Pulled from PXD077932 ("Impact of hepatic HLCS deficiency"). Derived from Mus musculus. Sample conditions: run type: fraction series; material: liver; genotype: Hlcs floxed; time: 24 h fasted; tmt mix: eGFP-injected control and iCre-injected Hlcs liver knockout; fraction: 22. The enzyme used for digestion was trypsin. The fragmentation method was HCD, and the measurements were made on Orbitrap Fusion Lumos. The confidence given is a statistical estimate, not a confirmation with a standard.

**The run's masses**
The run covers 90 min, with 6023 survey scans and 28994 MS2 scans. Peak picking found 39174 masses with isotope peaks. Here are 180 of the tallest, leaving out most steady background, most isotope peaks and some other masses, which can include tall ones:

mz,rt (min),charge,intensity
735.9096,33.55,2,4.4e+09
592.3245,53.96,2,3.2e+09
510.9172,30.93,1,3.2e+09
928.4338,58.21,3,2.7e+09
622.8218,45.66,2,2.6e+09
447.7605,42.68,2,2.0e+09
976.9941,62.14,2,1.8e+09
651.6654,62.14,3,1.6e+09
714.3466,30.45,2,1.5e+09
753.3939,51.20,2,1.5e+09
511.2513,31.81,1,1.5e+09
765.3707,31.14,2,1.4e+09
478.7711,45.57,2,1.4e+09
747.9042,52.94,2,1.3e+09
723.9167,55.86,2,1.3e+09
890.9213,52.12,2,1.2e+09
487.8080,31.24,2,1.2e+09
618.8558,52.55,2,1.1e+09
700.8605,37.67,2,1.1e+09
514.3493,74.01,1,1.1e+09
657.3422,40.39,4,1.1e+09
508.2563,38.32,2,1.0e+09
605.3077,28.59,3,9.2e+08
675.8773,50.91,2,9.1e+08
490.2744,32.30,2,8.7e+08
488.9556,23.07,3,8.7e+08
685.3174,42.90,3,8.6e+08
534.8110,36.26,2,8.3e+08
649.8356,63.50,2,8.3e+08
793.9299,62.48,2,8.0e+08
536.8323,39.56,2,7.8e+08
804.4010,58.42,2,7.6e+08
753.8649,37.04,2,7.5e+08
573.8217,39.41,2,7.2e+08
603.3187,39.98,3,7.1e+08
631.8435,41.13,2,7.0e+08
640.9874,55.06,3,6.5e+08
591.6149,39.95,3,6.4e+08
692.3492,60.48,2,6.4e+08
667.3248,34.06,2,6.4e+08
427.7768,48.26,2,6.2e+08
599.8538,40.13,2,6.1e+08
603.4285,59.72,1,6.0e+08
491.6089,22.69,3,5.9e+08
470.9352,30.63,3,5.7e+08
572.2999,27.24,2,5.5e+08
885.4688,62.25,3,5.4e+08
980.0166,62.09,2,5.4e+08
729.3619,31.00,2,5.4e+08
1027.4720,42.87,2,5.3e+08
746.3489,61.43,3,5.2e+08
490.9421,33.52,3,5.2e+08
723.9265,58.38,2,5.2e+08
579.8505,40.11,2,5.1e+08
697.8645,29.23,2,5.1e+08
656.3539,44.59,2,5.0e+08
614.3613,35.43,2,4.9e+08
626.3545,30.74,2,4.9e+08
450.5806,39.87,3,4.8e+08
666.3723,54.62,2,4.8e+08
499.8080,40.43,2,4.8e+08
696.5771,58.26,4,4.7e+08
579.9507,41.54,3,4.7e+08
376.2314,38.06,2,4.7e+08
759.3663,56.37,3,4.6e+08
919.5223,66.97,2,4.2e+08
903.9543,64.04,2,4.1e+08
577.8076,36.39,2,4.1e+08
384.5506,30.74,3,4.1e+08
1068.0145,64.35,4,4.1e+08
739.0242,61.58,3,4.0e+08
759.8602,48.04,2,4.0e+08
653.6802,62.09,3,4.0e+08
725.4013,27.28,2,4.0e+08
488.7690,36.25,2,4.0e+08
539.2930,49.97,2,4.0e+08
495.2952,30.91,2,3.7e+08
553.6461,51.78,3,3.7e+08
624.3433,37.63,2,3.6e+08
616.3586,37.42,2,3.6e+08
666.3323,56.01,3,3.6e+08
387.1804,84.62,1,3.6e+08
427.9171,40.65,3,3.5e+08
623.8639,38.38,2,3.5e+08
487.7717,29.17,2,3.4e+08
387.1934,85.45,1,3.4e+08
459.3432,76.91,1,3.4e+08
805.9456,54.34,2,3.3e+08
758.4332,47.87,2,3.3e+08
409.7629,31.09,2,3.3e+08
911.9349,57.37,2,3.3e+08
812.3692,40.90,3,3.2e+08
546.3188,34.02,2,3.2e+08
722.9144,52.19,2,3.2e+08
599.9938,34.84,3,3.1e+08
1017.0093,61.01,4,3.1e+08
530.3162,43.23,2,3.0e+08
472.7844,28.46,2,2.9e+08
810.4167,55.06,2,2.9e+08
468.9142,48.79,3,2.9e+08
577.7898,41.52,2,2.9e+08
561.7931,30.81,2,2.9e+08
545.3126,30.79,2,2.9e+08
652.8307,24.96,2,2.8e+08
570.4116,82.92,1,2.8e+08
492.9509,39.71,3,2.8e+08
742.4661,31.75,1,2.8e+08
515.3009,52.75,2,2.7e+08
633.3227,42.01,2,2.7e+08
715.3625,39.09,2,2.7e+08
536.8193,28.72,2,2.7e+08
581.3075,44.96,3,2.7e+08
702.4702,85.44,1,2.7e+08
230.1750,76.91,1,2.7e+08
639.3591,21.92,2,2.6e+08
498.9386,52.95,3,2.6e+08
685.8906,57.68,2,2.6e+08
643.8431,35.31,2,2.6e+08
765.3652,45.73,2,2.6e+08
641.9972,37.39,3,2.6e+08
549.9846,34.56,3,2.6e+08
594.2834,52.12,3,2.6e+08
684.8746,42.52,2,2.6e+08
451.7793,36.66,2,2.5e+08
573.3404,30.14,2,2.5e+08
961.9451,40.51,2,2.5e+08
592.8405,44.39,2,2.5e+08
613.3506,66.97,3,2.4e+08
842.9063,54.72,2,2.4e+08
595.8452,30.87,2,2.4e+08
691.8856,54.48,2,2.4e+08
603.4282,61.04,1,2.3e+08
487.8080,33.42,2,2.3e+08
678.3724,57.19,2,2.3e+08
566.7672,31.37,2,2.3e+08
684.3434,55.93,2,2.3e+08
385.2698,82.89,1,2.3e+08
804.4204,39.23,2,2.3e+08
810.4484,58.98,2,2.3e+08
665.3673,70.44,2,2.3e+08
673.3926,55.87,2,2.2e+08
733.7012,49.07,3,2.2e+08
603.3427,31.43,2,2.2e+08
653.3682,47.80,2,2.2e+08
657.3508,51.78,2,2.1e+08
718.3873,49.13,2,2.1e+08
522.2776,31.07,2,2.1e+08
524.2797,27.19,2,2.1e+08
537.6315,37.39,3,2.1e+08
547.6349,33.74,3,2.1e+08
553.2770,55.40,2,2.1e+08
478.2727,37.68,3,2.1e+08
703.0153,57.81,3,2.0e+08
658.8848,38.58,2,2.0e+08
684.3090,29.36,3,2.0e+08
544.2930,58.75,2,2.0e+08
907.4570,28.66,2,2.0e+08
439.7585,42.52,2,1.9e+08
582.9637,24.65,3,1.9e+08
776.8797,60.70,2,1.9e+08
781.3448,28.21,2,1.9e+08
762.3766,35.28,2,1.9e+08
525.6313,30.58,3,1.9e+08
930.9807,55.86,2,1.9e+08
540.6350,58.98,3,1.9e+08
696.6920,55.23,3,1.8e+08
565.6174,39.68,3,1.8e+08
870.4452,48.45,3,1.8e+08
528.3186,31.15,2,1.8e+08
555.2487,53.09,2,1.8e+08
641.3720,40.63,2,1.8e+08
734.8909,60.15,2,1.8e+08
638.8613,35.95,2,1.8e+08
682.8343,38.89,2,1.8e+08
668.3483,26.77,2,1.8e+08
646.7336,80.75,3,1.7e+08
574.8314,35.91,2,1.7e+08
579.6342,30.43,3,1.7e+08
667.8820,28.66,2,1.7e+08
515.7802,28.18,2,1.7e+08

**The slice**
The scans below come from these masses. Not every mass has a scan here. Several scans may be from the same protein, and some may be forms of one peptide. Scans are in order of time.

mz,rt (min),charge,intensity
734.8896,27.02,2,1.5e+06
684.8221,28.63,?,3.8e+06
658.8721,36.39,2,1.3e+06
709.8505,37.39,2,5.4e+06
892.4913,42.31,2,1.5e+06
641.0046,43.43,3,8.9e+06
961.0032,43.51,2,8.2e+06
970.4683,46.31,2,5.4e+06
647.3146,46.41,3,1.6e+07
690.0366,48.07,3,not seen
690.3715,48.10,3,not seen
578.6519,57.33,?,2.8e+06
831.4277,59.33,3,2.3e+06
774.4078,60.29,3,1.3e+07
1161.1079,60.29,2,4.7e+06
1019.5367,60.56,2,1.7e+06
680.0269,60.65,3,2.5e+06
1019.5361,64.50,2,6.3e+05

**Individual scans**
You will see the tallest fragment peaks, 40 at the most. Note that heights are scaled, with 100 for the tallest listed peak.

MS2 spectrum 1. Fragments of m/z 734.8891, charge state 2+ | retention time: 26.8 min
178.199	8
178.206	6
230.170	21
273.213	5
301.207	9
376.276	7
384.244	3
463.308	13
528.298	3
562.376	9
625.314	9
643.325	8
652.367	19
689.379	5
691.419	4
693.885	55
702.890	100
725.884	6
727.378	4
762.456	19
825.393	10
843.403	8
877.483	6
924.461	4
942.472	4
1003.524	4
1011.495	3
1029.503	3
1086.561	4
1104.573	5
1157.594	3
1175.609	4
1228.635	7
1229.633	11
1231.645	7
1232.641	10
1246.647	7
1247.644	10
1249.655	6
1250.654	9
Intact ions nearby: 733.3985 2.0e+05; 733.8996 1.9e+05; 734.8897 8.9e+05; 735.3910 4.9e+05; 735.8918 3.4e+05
Interpreted peaks:
376.276  y(1)
463.308  y(2)
562.376  y(3)
691.419  y(4)
762.456  y(5)
877.483  y(6)
301.207  b(1)
273.213  a(1)
725.884  p-H2O 2+
230.170  tag ion
Candidates: {"(+229.16)-AM(+31.99)QDAEVSK(+229.16)": 0.90}
Source protein: Stress-70 protein, mitochondrial (Hspa9, P38647)

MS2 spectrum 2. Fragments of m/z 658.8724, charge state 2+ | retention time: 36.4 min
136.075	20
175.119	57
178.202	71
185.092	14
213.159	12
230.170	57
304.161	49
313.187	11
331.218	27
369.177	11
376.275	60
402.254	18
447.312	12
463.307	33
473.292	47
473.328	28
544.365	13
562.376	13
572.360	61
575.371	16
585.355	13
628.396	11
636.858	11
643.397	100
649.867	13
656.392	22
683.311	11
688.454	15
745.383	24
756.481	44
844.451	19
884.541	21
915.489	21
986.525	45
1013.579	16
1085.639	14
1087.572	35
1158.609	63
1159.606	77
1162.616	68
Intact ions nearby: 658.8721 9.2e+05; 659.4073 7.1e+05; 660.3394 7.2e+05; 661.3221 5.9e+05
Interpreted peaks:
175.119  y(1)
304.161  y(2)
745.383  y(6)
844.451  y(7)
915.489  y(8)
986.525  y(9)
331.218  b(1)
402.254  b(2)
473.292  b(3)
572.360  b(4)
643.397  b(5)
756.481  b(6)
884.541  b(7)
1013.579  b(8)
544.365  a(4)
649.867  p-H2O 2+
313.187  internal-ALQ
230.170  tag ion
Candidates: {"(+229.16)-TAAVALQEER": 0.99}
Source protein: Isobutyryl-CoA dehydrogenase, mitochondrial (Acad8, Q9D7B6)

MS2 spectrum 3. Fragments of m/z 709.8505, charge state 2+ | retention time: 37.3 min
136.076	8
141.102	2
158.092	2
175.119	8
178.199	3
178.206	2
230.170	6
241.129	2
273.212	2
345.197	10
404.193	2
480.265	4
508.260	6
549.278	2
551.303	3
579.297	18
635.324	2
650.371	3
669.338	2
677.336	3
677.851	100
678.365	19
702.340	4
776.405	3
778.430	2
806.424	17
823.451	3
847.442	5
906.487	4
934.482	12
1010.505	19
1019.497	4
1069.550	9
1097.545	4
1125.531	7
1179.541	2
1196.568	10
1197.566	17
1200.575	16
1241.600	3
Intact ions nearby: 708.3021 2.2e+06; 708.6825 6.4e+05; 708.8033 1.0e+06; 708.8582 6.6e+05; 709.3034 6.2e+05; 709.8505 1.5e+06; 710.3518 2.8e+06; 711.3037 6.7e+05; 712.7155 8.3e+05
Interpreted peaks:
175.119  y(1)
345.197  b(1)
508.260  b(2)
579.297  b(3)
678.365  b(4)
806.424  b(5)
934.482  b(6)
1097.545  b(7)
158.092  y(1)-NH3
549.278  y(4)-CH4SO
677.336  y(5)-CH4SO
776.405  y(6)-CH4SO
847.442  y(7)-CH4SO
1010.505  y(8)-CH4SO
480.265  a(2)
551.303  a(3)
650.371  a(4)
778.430  a(5)
906.487  a(6)
1069.550  a(7)
677.851  p-CH4SO 2+
136.076  imm(Y)
230.170  tag ion
Candidates: {"(+229.16)-DYAVQQYM(+15.99)R": 0.99}
Source protein: Isobutyryl-CoA dehydrogenase, mitochondrial (Acad8, Q9D7B6)

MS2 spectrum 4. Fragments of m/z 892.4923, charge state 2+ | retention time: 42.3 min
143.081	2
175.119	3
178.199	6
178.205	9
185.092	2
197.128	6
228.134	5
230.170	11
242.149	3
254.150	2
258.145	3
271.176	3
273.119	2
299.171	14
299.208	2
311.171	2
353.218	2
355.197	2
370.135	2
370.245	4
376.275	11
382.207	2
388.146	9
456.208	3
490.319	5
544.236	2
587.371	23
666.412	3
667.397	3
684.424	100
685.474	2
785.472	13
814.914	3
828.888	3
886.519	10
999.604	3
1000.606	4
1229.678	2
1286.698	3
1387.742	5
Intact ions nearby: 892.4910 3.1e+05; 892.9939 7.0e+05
Interpreted peaks:
376.275  y(1)
490.319  y(2)
587.371  y(3)
684.424  y(4)
785.472  y(5)
886.519  y(6)
999.604  y(7)
143.081  b(2)
242.149  b(3)
299.171  b(4)
666.412  y(4)-H2O
667.397  y(4)-NH3
271.176  a(4)
228.134  internal-AVG
258.145  internal-GVT
273.119  internal-TGN
388.146  internal-TGND
230.170  tag ion
Candidates: {"AAVGVTGNDITTPPNK(+229.16)": 0.99}
Source protein: Microtubule-associated protein 4 (Map4, P27546)

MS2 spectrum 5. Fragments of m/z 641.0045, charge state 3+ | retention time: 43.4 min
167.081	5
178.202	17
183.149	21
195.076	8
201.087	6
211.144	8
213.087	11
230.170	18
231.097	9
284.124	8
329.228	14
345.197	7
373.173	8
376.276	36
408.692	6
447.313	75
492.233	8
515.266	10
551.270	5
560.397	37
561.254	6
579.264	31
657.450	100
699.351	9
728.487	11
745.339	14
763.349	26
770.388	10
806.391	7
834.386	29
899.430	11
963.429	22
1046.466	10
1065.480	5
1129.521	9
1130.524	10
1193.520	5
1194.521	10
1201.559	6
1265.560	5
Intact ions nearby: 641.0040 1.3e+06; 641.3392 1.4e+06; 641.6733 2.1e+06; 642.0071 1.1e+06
Interpreted peaks:
376.276  y(1)
447.313  y(2)
560.397  y(3)
657.450  y(4)
329.228  y(4) 2+
728.487  y(5)
345.197  b(1)
492.233  b(2)
579.264  b(3)
763.349  b(5)
834.386  b(6)
963.429  b(7)
1193.520  b(9)
515.266  b(3)-CH4SO
561.254  b(3)-H2O
699.351  b(5)-CH4SO
745.339  b(5)-H2O
770.388  b(6)-CH4SO
899.430  b(7)-CH4SO
1046.466  b(8)-H2O
1129.521  b(9)-CH4SO
551.270  a(3)
806.391  a(6)
183.149  internal-PL-CO
201.087  internal-AE
211.144  internal-PL
213.087  internal-ET-H2O
231.097  internal-ET
230.170  tag ion
1130.524  b(9)-CH4SO 13C
Candidates: {"(+229.16)-DM(+15.99)SPSAETEAPLAK(+229.16)": 0.99}
Source protein: Microtubule-associated protein 4 (Map4, P27546)

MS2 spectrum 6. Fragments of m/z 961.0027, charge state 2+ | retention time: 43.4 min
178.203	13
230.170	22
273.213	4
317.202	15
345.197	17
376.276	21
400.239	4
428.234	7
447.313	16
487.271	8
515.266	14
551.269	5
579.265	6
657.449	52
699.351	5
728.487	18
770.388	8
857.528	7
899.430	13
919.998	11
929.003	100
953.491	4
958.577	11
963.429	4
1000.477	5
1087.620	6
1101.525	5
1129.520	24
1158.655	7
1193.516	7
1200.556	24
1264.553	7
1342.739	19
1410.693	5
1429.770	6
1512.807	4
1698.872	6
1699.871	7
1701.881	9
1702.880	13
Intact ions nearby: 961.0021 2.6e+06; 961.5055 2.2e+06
Same neutral mass as scan 5, in a different charge state and at about the same time. Shared peaks include that scan's b(1), b(3), b(7), b(9), y(1), y(2), y(4) and y(5).
Interpreted peaks:
376.276  y(1)
447.313  y(2)
657.449  y(4)
728.487  y(5)
857.528  y(6)
958.577  y(7)
1087.620  y(8)
1158.655  y(9)
1342.739  y(11)
1429.770  y(12)
345.197  b(1)
579.265  b(3)
963.429  b(7)
1193.516  b(9)
1264.553  b(10)
1512.807  y(13)-CH4SO
428.234  b(2)-CH4SO
515.266  b(3)-CH4SO
699.351  b(5)-CH4SO
770.388  b(6)-CH4SO
899.430  b(7)-CH4SO
1000.477  b(8)-CH4SO
1129.520  b(9)-CH4SO
1200.556  b(10)-CH4SO
1410.693  b(12)-CH4SO
317.202  a(1)
551.269  a(3)
929.003  p-CH4SO 2+
230.170  tag ion
Candidates: {"(+229.16)-DM(+15.99)SPSAETEAPLAK(+229.16)": 0.99}
Source protein: Microtubule-associated protein 4 (Map4, P27546)

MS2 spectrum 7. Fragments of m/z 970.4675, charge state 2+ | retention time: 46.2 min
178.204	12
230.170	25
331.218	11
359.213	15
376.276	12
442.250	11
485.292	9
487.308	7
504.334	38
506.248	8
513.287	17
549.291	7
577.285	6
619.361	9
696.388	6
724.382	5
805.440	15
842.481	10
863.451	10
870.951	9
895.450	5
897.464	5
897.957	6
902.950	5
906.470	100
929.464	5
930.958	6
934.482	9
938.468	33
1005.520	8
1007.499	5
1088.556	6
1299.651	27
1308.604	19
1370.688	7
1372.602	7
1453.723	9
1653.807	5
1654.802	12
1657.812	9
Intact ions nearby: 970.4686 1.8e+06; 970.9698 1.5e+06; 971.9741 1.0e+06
Interpreted peaks:
376.276  y(1)
504.334  y(2)
619.361  y(3)
805.440  y(4)
934.482  y(5)
1005.520  y(6)
359.213  b(1)
506.248  b(2)
577.285  b(3)
487.308  y(2)-NH3
1088.556  y(7)-CH4SO
1299.651  y(9)-CH4SO
1370.688  y(10)-CH4SO
442.250  b(2)-CH4SO
513.287  b(3)-CH4SO
724.382  b(5)-CH4SO
1372.602  b(10)-CH4SO
331.218  a(1)
549.291  a(3)
938.468  p-CH4SO 2+
230.170  tag ion
Candidates: {"(+229.16)-EM(+15.99)APNM(+15.99)AEWDQK(+229.16)": 0.99}
Source protein: Isobutyryl-CoA dehydrogenase, mitochondrial (Acad8, Q9D7B6)

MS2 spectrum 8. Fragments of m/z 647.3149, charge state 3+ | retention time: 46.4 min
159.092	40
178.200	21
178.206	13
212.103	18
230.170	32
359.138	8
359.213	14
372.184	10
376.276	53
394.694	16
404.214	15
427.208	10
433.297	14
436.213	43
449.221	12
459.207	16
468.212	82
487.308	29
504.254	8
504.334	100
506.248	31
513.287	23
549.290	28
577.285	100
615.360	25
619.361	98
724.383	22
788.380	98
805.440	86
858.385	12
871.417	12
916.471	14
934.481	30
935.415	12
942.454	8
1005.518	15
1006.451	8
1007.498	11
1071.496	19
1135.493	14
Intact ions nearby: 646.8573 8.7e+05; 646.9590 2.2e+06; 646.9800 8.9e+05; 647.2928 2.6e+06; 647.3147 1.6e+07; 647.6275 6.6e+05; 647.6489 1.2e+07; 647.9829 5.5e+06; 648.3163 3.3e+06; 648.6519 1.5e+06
The same neutral mass as scan 7, at another charge and at about the same time. Recurring here: that scan's b(2), b(3), y(1), y(2), y(3), y(4), y(5) and y(6).
Interpreted peaks:
376.276  y(1)
504.334  y(2)
619.361  y(3)
805.440  y(4)
934.481  y(5)
1005.518  y(6)
359.213  b(1)
506.248  b(2)
577.285  b(3)
788.380  b(5)
935.415  b(6)
1006.451  b(7)
1135.493  b(8)
487.308  y(2)-NH3
916.471  y(5)-H2O
513.287  b(3)-CH4SO
724.383  b(5)-CH4SO
871.417  b(6)-CH4SO
942.454  b(7)-CH4SO
1071.496  b(8)-CH4SO
549.290  a(3)
212.103  internal-PN
359.138  internal-PNM(+15.99)
159.092  imm(W)
230.170  tag ion
Candidates: {"(+229.16)-EM(+15.99)APNM(+15.99)AEWDQK(+229.16)": 0.99}
Source protein: Isobutyryl-CoA dehydrogenase, mitochondrial (Acad8, Q9D7B6)

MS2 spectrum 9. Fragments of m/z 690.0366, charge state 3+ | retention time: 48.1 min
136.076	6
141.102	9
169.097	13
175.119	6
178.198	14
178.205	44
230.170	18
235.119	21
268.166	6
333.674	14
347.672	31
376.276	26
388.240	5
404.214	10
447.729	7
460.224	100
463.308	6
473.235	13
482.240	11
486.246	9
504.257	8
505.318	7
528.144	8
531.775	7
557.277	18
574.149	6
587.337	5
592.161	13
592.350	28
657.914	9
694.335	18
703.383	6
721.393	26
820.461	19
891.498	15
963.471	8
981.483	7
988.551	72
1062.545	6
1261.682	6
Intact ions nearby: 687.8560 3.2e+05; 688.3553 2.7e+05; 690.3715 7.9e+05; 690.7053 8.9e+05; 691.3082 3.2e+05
Interpreted peaks:
376.276  y(1)
505.318  y(2)
592.350  y(3)
721.393  y(4)
820.461  y(5)
891.498  y(6)
988.551  y(7)
1261.682  y(10)
460.224  b(2)
557.277  b(3)
694.335  b(4)
347.672  b(4) 2+
404.214  b(5) 2+
447.729  b(6) 2+
981.483  b(7)
703.383  y(4)-H2O
963.471  b(7)-H2O
482.240  b(7)-H2O 2+
1062.545  b(8)-H2O
531.775  b(8)-H2O 2+
141.102  internal-PA-CO
169.097  internal-PA
235.119  internal-PH
268.166  internal-VPA
230.170  tag ion
Candidates: {"(+229.16)-DDPHLSSVPAVESEK(+229.16)": 0.99}
Source protein: Spliceosome-associated protein CWC27 homolog (Cwc27, Q3TKY6)

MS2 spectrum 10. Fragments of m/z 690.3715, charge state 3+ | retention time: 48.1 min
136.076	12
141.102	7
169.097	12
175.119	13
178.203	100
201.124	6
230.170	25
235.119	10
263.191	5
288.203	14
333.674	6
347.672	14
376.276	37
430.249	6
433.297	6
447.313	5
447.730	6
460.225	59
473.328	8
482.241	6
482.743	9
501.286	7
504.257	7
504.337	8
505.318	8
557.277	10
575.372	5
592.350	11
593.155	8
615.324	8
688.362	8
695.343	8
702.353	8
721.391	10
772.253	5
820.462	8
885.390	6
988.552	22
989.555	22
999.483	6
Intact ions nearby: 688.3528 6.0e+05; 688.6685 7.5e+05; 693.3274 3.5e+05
Interpreted peaks:
376.276  y(1)
505.318  y(2)
592.350  y(3)
721.391  y(4)
820.462  y(5)
988.552  y(7)
460.225  b(2)
557.277  b(3)
347.672  b(4) 2+
447.730  b(6) 2+
482.241  b(7)-H2O 2+
230.170  tag ion
482.743  b(7)-H2O 2+ 13C
989.555  y(7) 13C
Candidates: {"(+229.16)-DDPHLSSVPAVESEK(+229.16) as its M+1 isotope": 0.99}
Source protein: Spliceosome-associated protein CWC27 homolog (Cwc27, Q3TKY6)

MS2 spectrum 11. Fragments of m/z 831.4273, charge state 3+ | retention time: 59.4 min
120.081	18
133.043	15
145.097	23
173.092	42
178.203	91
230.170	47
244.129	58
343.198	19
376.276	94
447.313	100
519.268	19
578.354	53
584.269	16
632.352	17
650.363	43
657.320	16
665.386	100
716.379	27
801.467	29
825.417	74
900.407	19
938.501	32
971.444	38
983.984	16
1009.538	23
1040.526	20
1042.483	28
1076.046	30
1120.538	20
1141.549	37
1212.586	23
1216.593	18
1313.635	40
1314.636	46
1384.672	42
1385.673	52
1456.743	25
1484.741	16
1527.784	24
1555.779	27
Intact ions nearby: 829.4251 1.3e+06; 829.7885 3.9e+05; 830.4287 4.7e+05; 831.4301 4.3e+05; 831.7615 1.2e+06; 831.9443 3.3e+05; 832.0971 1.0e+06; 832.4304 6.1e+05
Interpreted peaks:
376.276  y(1)
447.313  y(2)
578.354  y(3)
665.386  y(4)
825.417  y(5)
938.501  y(6)
1009.538  y(7)
173.092  b(2)
244.129  b(3)
343.198  b(4)
1313.635  b(12)
657.320  b(12) 2+
1384.672  b(13)
145.097  a(2)
133.043  imm(C(cam))
230.170  tag ion
1314.636  b(12) 13C
1385.673  b(13) 13C
Candidates: {"TAAVALQEEREDAVALC(+57.02)SMAK(+229.16)": 0.99}
Source protein: Isobutyryl-CoA dehydrogenase, mitochondrial (Acad8, Q9D7B6)

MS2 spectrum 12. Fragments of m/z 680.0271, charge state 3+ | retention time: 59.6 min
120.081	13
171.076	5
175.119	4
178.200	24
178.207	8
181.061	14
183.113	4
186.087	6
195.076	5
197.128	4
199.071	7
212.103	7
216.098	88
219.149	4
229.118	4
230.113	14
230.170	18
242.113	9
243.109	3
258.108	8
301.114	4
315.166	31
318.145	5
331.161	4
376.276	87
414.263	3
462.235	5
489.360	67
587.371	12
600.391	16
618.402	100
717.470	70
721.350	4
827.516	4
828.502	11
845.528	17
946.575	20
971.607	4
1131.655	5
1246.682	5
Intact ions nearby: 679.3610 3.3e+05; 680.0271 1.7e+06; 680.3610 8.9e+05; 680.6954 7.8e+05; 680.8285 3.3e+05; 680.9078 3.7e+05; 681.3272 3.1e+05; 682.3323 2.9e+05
Interpreted peaks:
376.276  y(1)
489.360  y(2)
618.402  y(3)
717.470  y(4)
845.528  y(5)
946.575  y(6)
1131.655  y(8)
1246.682  y(9)
216.098  b(2)
315.166  b(3)
462.235  b(4)
721.350  b(7)
600.391  y(3)-H2O
827.516  y(5)-H2O
828.502  y(5)-NH3
414.263  y(5)-H2O 2+
199.071  b(2)-NH3
186.087  internal-GQ
212.103  internal-QT-H2O
229.118  internal-VE
230.113  internal-QT
258.108  internal-AAD
301.114  internal-DGQ
331.161  internal-STAA
120.081  imm(F)
230.170  tag ion
Candidates: {"SQVFSTAADGQTQVEIK(+229.16)": 0.99}
Source protein: Stress-70 protein, mitochondrial (Hspa9, P38647)

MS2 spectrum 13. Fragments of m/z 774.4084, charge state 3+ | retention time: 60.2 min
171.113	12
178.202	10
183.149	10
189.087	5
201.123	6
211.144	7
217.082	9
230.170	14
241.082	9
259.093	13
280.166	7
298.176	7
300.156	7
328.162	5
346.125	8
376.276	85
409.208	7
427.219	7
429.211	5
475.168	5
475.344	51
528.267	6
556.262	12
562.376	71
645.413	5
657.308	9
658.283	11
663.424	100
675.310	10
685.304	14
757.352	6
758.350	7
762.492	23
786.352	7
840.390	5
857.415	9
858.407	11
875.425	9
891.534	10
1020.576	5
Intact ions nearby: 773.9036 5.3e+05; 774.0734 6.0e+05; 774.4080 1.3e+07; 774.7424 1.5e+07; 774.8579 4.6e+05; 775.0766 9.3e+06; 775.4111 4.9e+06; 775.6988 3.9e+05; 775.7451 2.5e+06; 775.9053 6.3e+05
Interpreted peaks:
376.276  y(1)
475.344  y(2)
562.376  y(3)
663.424  y(4)
762.492  y(5)
891.534  y(6)
1020.576  y(7)
171.113  b(2)
300.156  b(3)
675.310  b(6)
875.425  b(8)
645.413  y(4)-H2O
429.211  b(4)-H2O
658.283  b(6)-NH3
757.352  b(7)-NH3
857.415  b(8)-H2O
858.407  b(8)-NH3
183.149  internal-PL-CO
189.087  internal-TS
201.123  internal-VT
211.144  internal-PL
217.082  internal-SE
241.082  internal-EE-H2O
259.093  internal-EE
280.166  internal-VTP-H2O
298.176  internal-VTP
328.162  internal-NNV
346.125  internal-SEE
427.219  internal-PLSE
475.168  internal-SEEE
556.262  internal-PLSEE
685.304  internal-PLSEEE
230.170  tag ion
Candidates: {"VAEFNNVTPLSEEEVTSVK(+229.16)": 0.99}
Source protein: Microtubule-associated protein 4 (Map4, P27546)

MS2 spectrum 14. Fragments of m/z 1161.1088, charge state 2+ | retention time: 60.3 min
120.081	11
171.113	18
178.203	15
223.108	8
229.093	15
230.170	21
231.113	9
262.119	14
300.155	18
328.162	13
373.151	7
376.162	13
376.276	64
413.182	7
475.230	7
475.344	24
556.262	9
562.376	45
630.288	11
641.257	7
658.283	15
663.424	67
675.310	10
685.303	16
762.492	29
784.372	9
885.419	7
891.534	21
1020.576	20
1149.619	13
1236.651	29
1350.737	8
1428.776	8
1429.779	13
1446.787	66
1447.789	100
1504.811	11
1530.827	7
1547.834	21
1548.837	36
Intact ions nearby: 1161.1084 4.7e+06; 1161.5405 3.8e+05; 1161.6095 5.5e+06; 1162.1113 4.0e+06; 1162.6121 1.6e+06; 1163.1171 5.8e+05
Same neutral mass as scan 13, in a different charge state and at about the same time. Recurring here: scan 13's b(6), y(1), y(2), y(3), y(4), y(5), y(6) and y(7).
Interpreted peaks:
376.276  y(1)
475.344  y(2)
562.376  y(3)
663.424  y(4)
762.492  y(5)
891.534  y(6)
1020.576  y(7)
1149.619  y(8)
1236.651  y(9)
1446.787  y(11)
1547.834  y(12)
171.113  b(2)
300.155  b(3)
675.310  b(6)
1428.776  y(11)-H2O
658.283  b(6)-NH3
229.093  internal-NN
262.119  internal-FN
328.162  internal-NNV
376.162  internal-FNN
475.230  internal-FNNV
556.262  internal-PLSEE
685.303  internal-PLSEEE
120.081  imm(F)
230.170  tag ion
1429.779  y(11)-H2O 13C
1447.789  y(11) 13C
1548.837  y(12) 13C
Candidates: {"VAEFNNVTPLSEEEVTSVK(+229.16)": 0.99}
Source protein: Microtubule-associated protein 4 (Map4, P27546)

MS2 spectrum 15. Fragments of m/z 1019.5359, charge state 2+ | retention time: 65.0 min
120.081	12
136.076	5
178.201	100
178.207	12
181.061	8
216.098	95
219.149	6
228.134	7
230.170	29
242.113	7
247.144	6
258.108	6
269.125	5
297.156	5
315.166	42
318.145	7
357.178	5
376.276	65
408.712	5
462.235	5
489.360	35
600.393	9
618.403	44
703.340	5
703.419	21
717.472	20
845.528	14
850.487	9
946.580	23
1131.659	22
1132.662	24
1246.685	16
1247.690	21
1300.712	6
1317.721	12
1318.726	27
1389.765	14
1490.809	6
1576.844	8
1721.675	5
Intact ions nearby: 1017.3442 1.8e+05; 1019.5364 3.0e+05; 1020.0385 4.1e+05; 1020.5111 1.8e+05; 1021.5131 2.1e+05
Same neutral mass as scan 12, in a different charge state, but 5 min later. Shared peaks include that scan's y(1), y(2), y(3), y(4), y(5), y(6), y(8) and y(9).
Interpreted peaks:
376.276  y(1)
489.360  y(2)
618.403  y(3)
717.472  y(4)
845.528  y(5)
946.580  y(6)
1131.659  y(8)
1246.685  y(9)
1317.721  y(10)
1576.844  y(13)
216.098  b(2)
315.166  b(3)
462.235  b(4)
600.393  y(3)-H2O
297.156  b(3)-H2O
703.340  b(7)-H2O
219.149  internal-VF-CO
228.134  internal-QV
247.144  internal-VF
258.108  internal-AAD
357.178  internal-QVE
120.081  imm(F)
230.170  tag ion
1132.662  y(8) 13C
1247.690  y(9) 13C
Candidates: {"SQVFSTAADGQTQVEIK(+229.16)": 0.99}
Source protein: Stress-70 protein, mitochondrial (Hspa9, P38647)

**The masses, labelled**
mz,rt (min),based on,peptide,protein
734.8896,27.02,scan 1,(+229.16)-AM(+31.99)QDAEVSK(+229.16),Hspa9
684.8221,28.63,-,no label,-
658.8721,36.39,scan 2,(+229.16)-TAAVALQEER,Acad8
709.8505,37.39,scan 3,(+229.16)-DYAVQQYM(+15.99)R,Acad8
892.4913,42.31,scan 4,AAVGVTGNDITTPPNK(+229.16),Map4
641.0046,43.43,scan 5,(+229.16)-DM(+15.99)SPSAETEAPLAK(+229.16),Map4
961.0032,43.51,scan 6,(+229.16)-DM(+15.99)SPSAETEAPLAK(+229.16),Map4
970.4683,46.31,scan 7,(+229.16)-EM(+15.99)APNM(+15.99)AEWDQK(+229.16),Acad8
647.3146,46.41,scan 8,(+229.16)-EM(+15.99)APNM(+15.99)AEWDQK(+229.16),Acad8
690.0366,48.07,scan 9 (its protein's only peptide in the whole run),(+229.16)-DDPHLSSVPAVESEK(+229.16),Cwc27 (rests on one peptide)
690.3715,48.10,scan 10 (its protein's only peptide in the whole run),(+229.16)-DDPHLSSVPAVESEK(+229.16) as its M+1 isotope,Cwc27 (rests on one peptide)
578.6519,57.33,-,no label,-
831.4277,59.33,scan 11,TAAVALQEEREDAVALC(+57.02)SMAK(+229.16),Acad8
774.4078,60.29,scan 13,VAEFNNVTPLSEEEVTSVK(+229.16),Map4
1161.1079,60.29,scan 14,VAEFNNVTPLSEEEVTSVK(+229.16),Map4
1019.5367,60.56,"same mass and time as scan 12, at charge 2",SQVFSTAADGQTQVEIK(+229.16),Hspa9
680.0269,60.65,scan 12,SQVFSTAADGQTQVEIK(+229.16),Hspa9
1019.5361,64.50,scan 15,SQVFSTAADGQTQVEIK(+229.16),Hspa9

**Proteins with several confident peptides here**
- Scans 1, 12 and 15: 2 peptides of Stress-70 protein, mitochondrial (Hspa9, P38647). These scans cover residues 369-377 and 469-485 of its 679 residues.
- Scans 2, 3, 7, 8 and 11: 4 peptides of Isobutyryl-CoA dehydrogenase, mitochondrial (Acad8, Q9D7B6). These scans cover residues 57-68, 333-353 and 379-387 of its 413 residues.
- Scans 4, 5, 6, 13 and 14: 3 peptides of Microtubule-associated protein 4 (Map4, P27546). These scans cover residues 496-528 and 647-662 of its 1125 residues.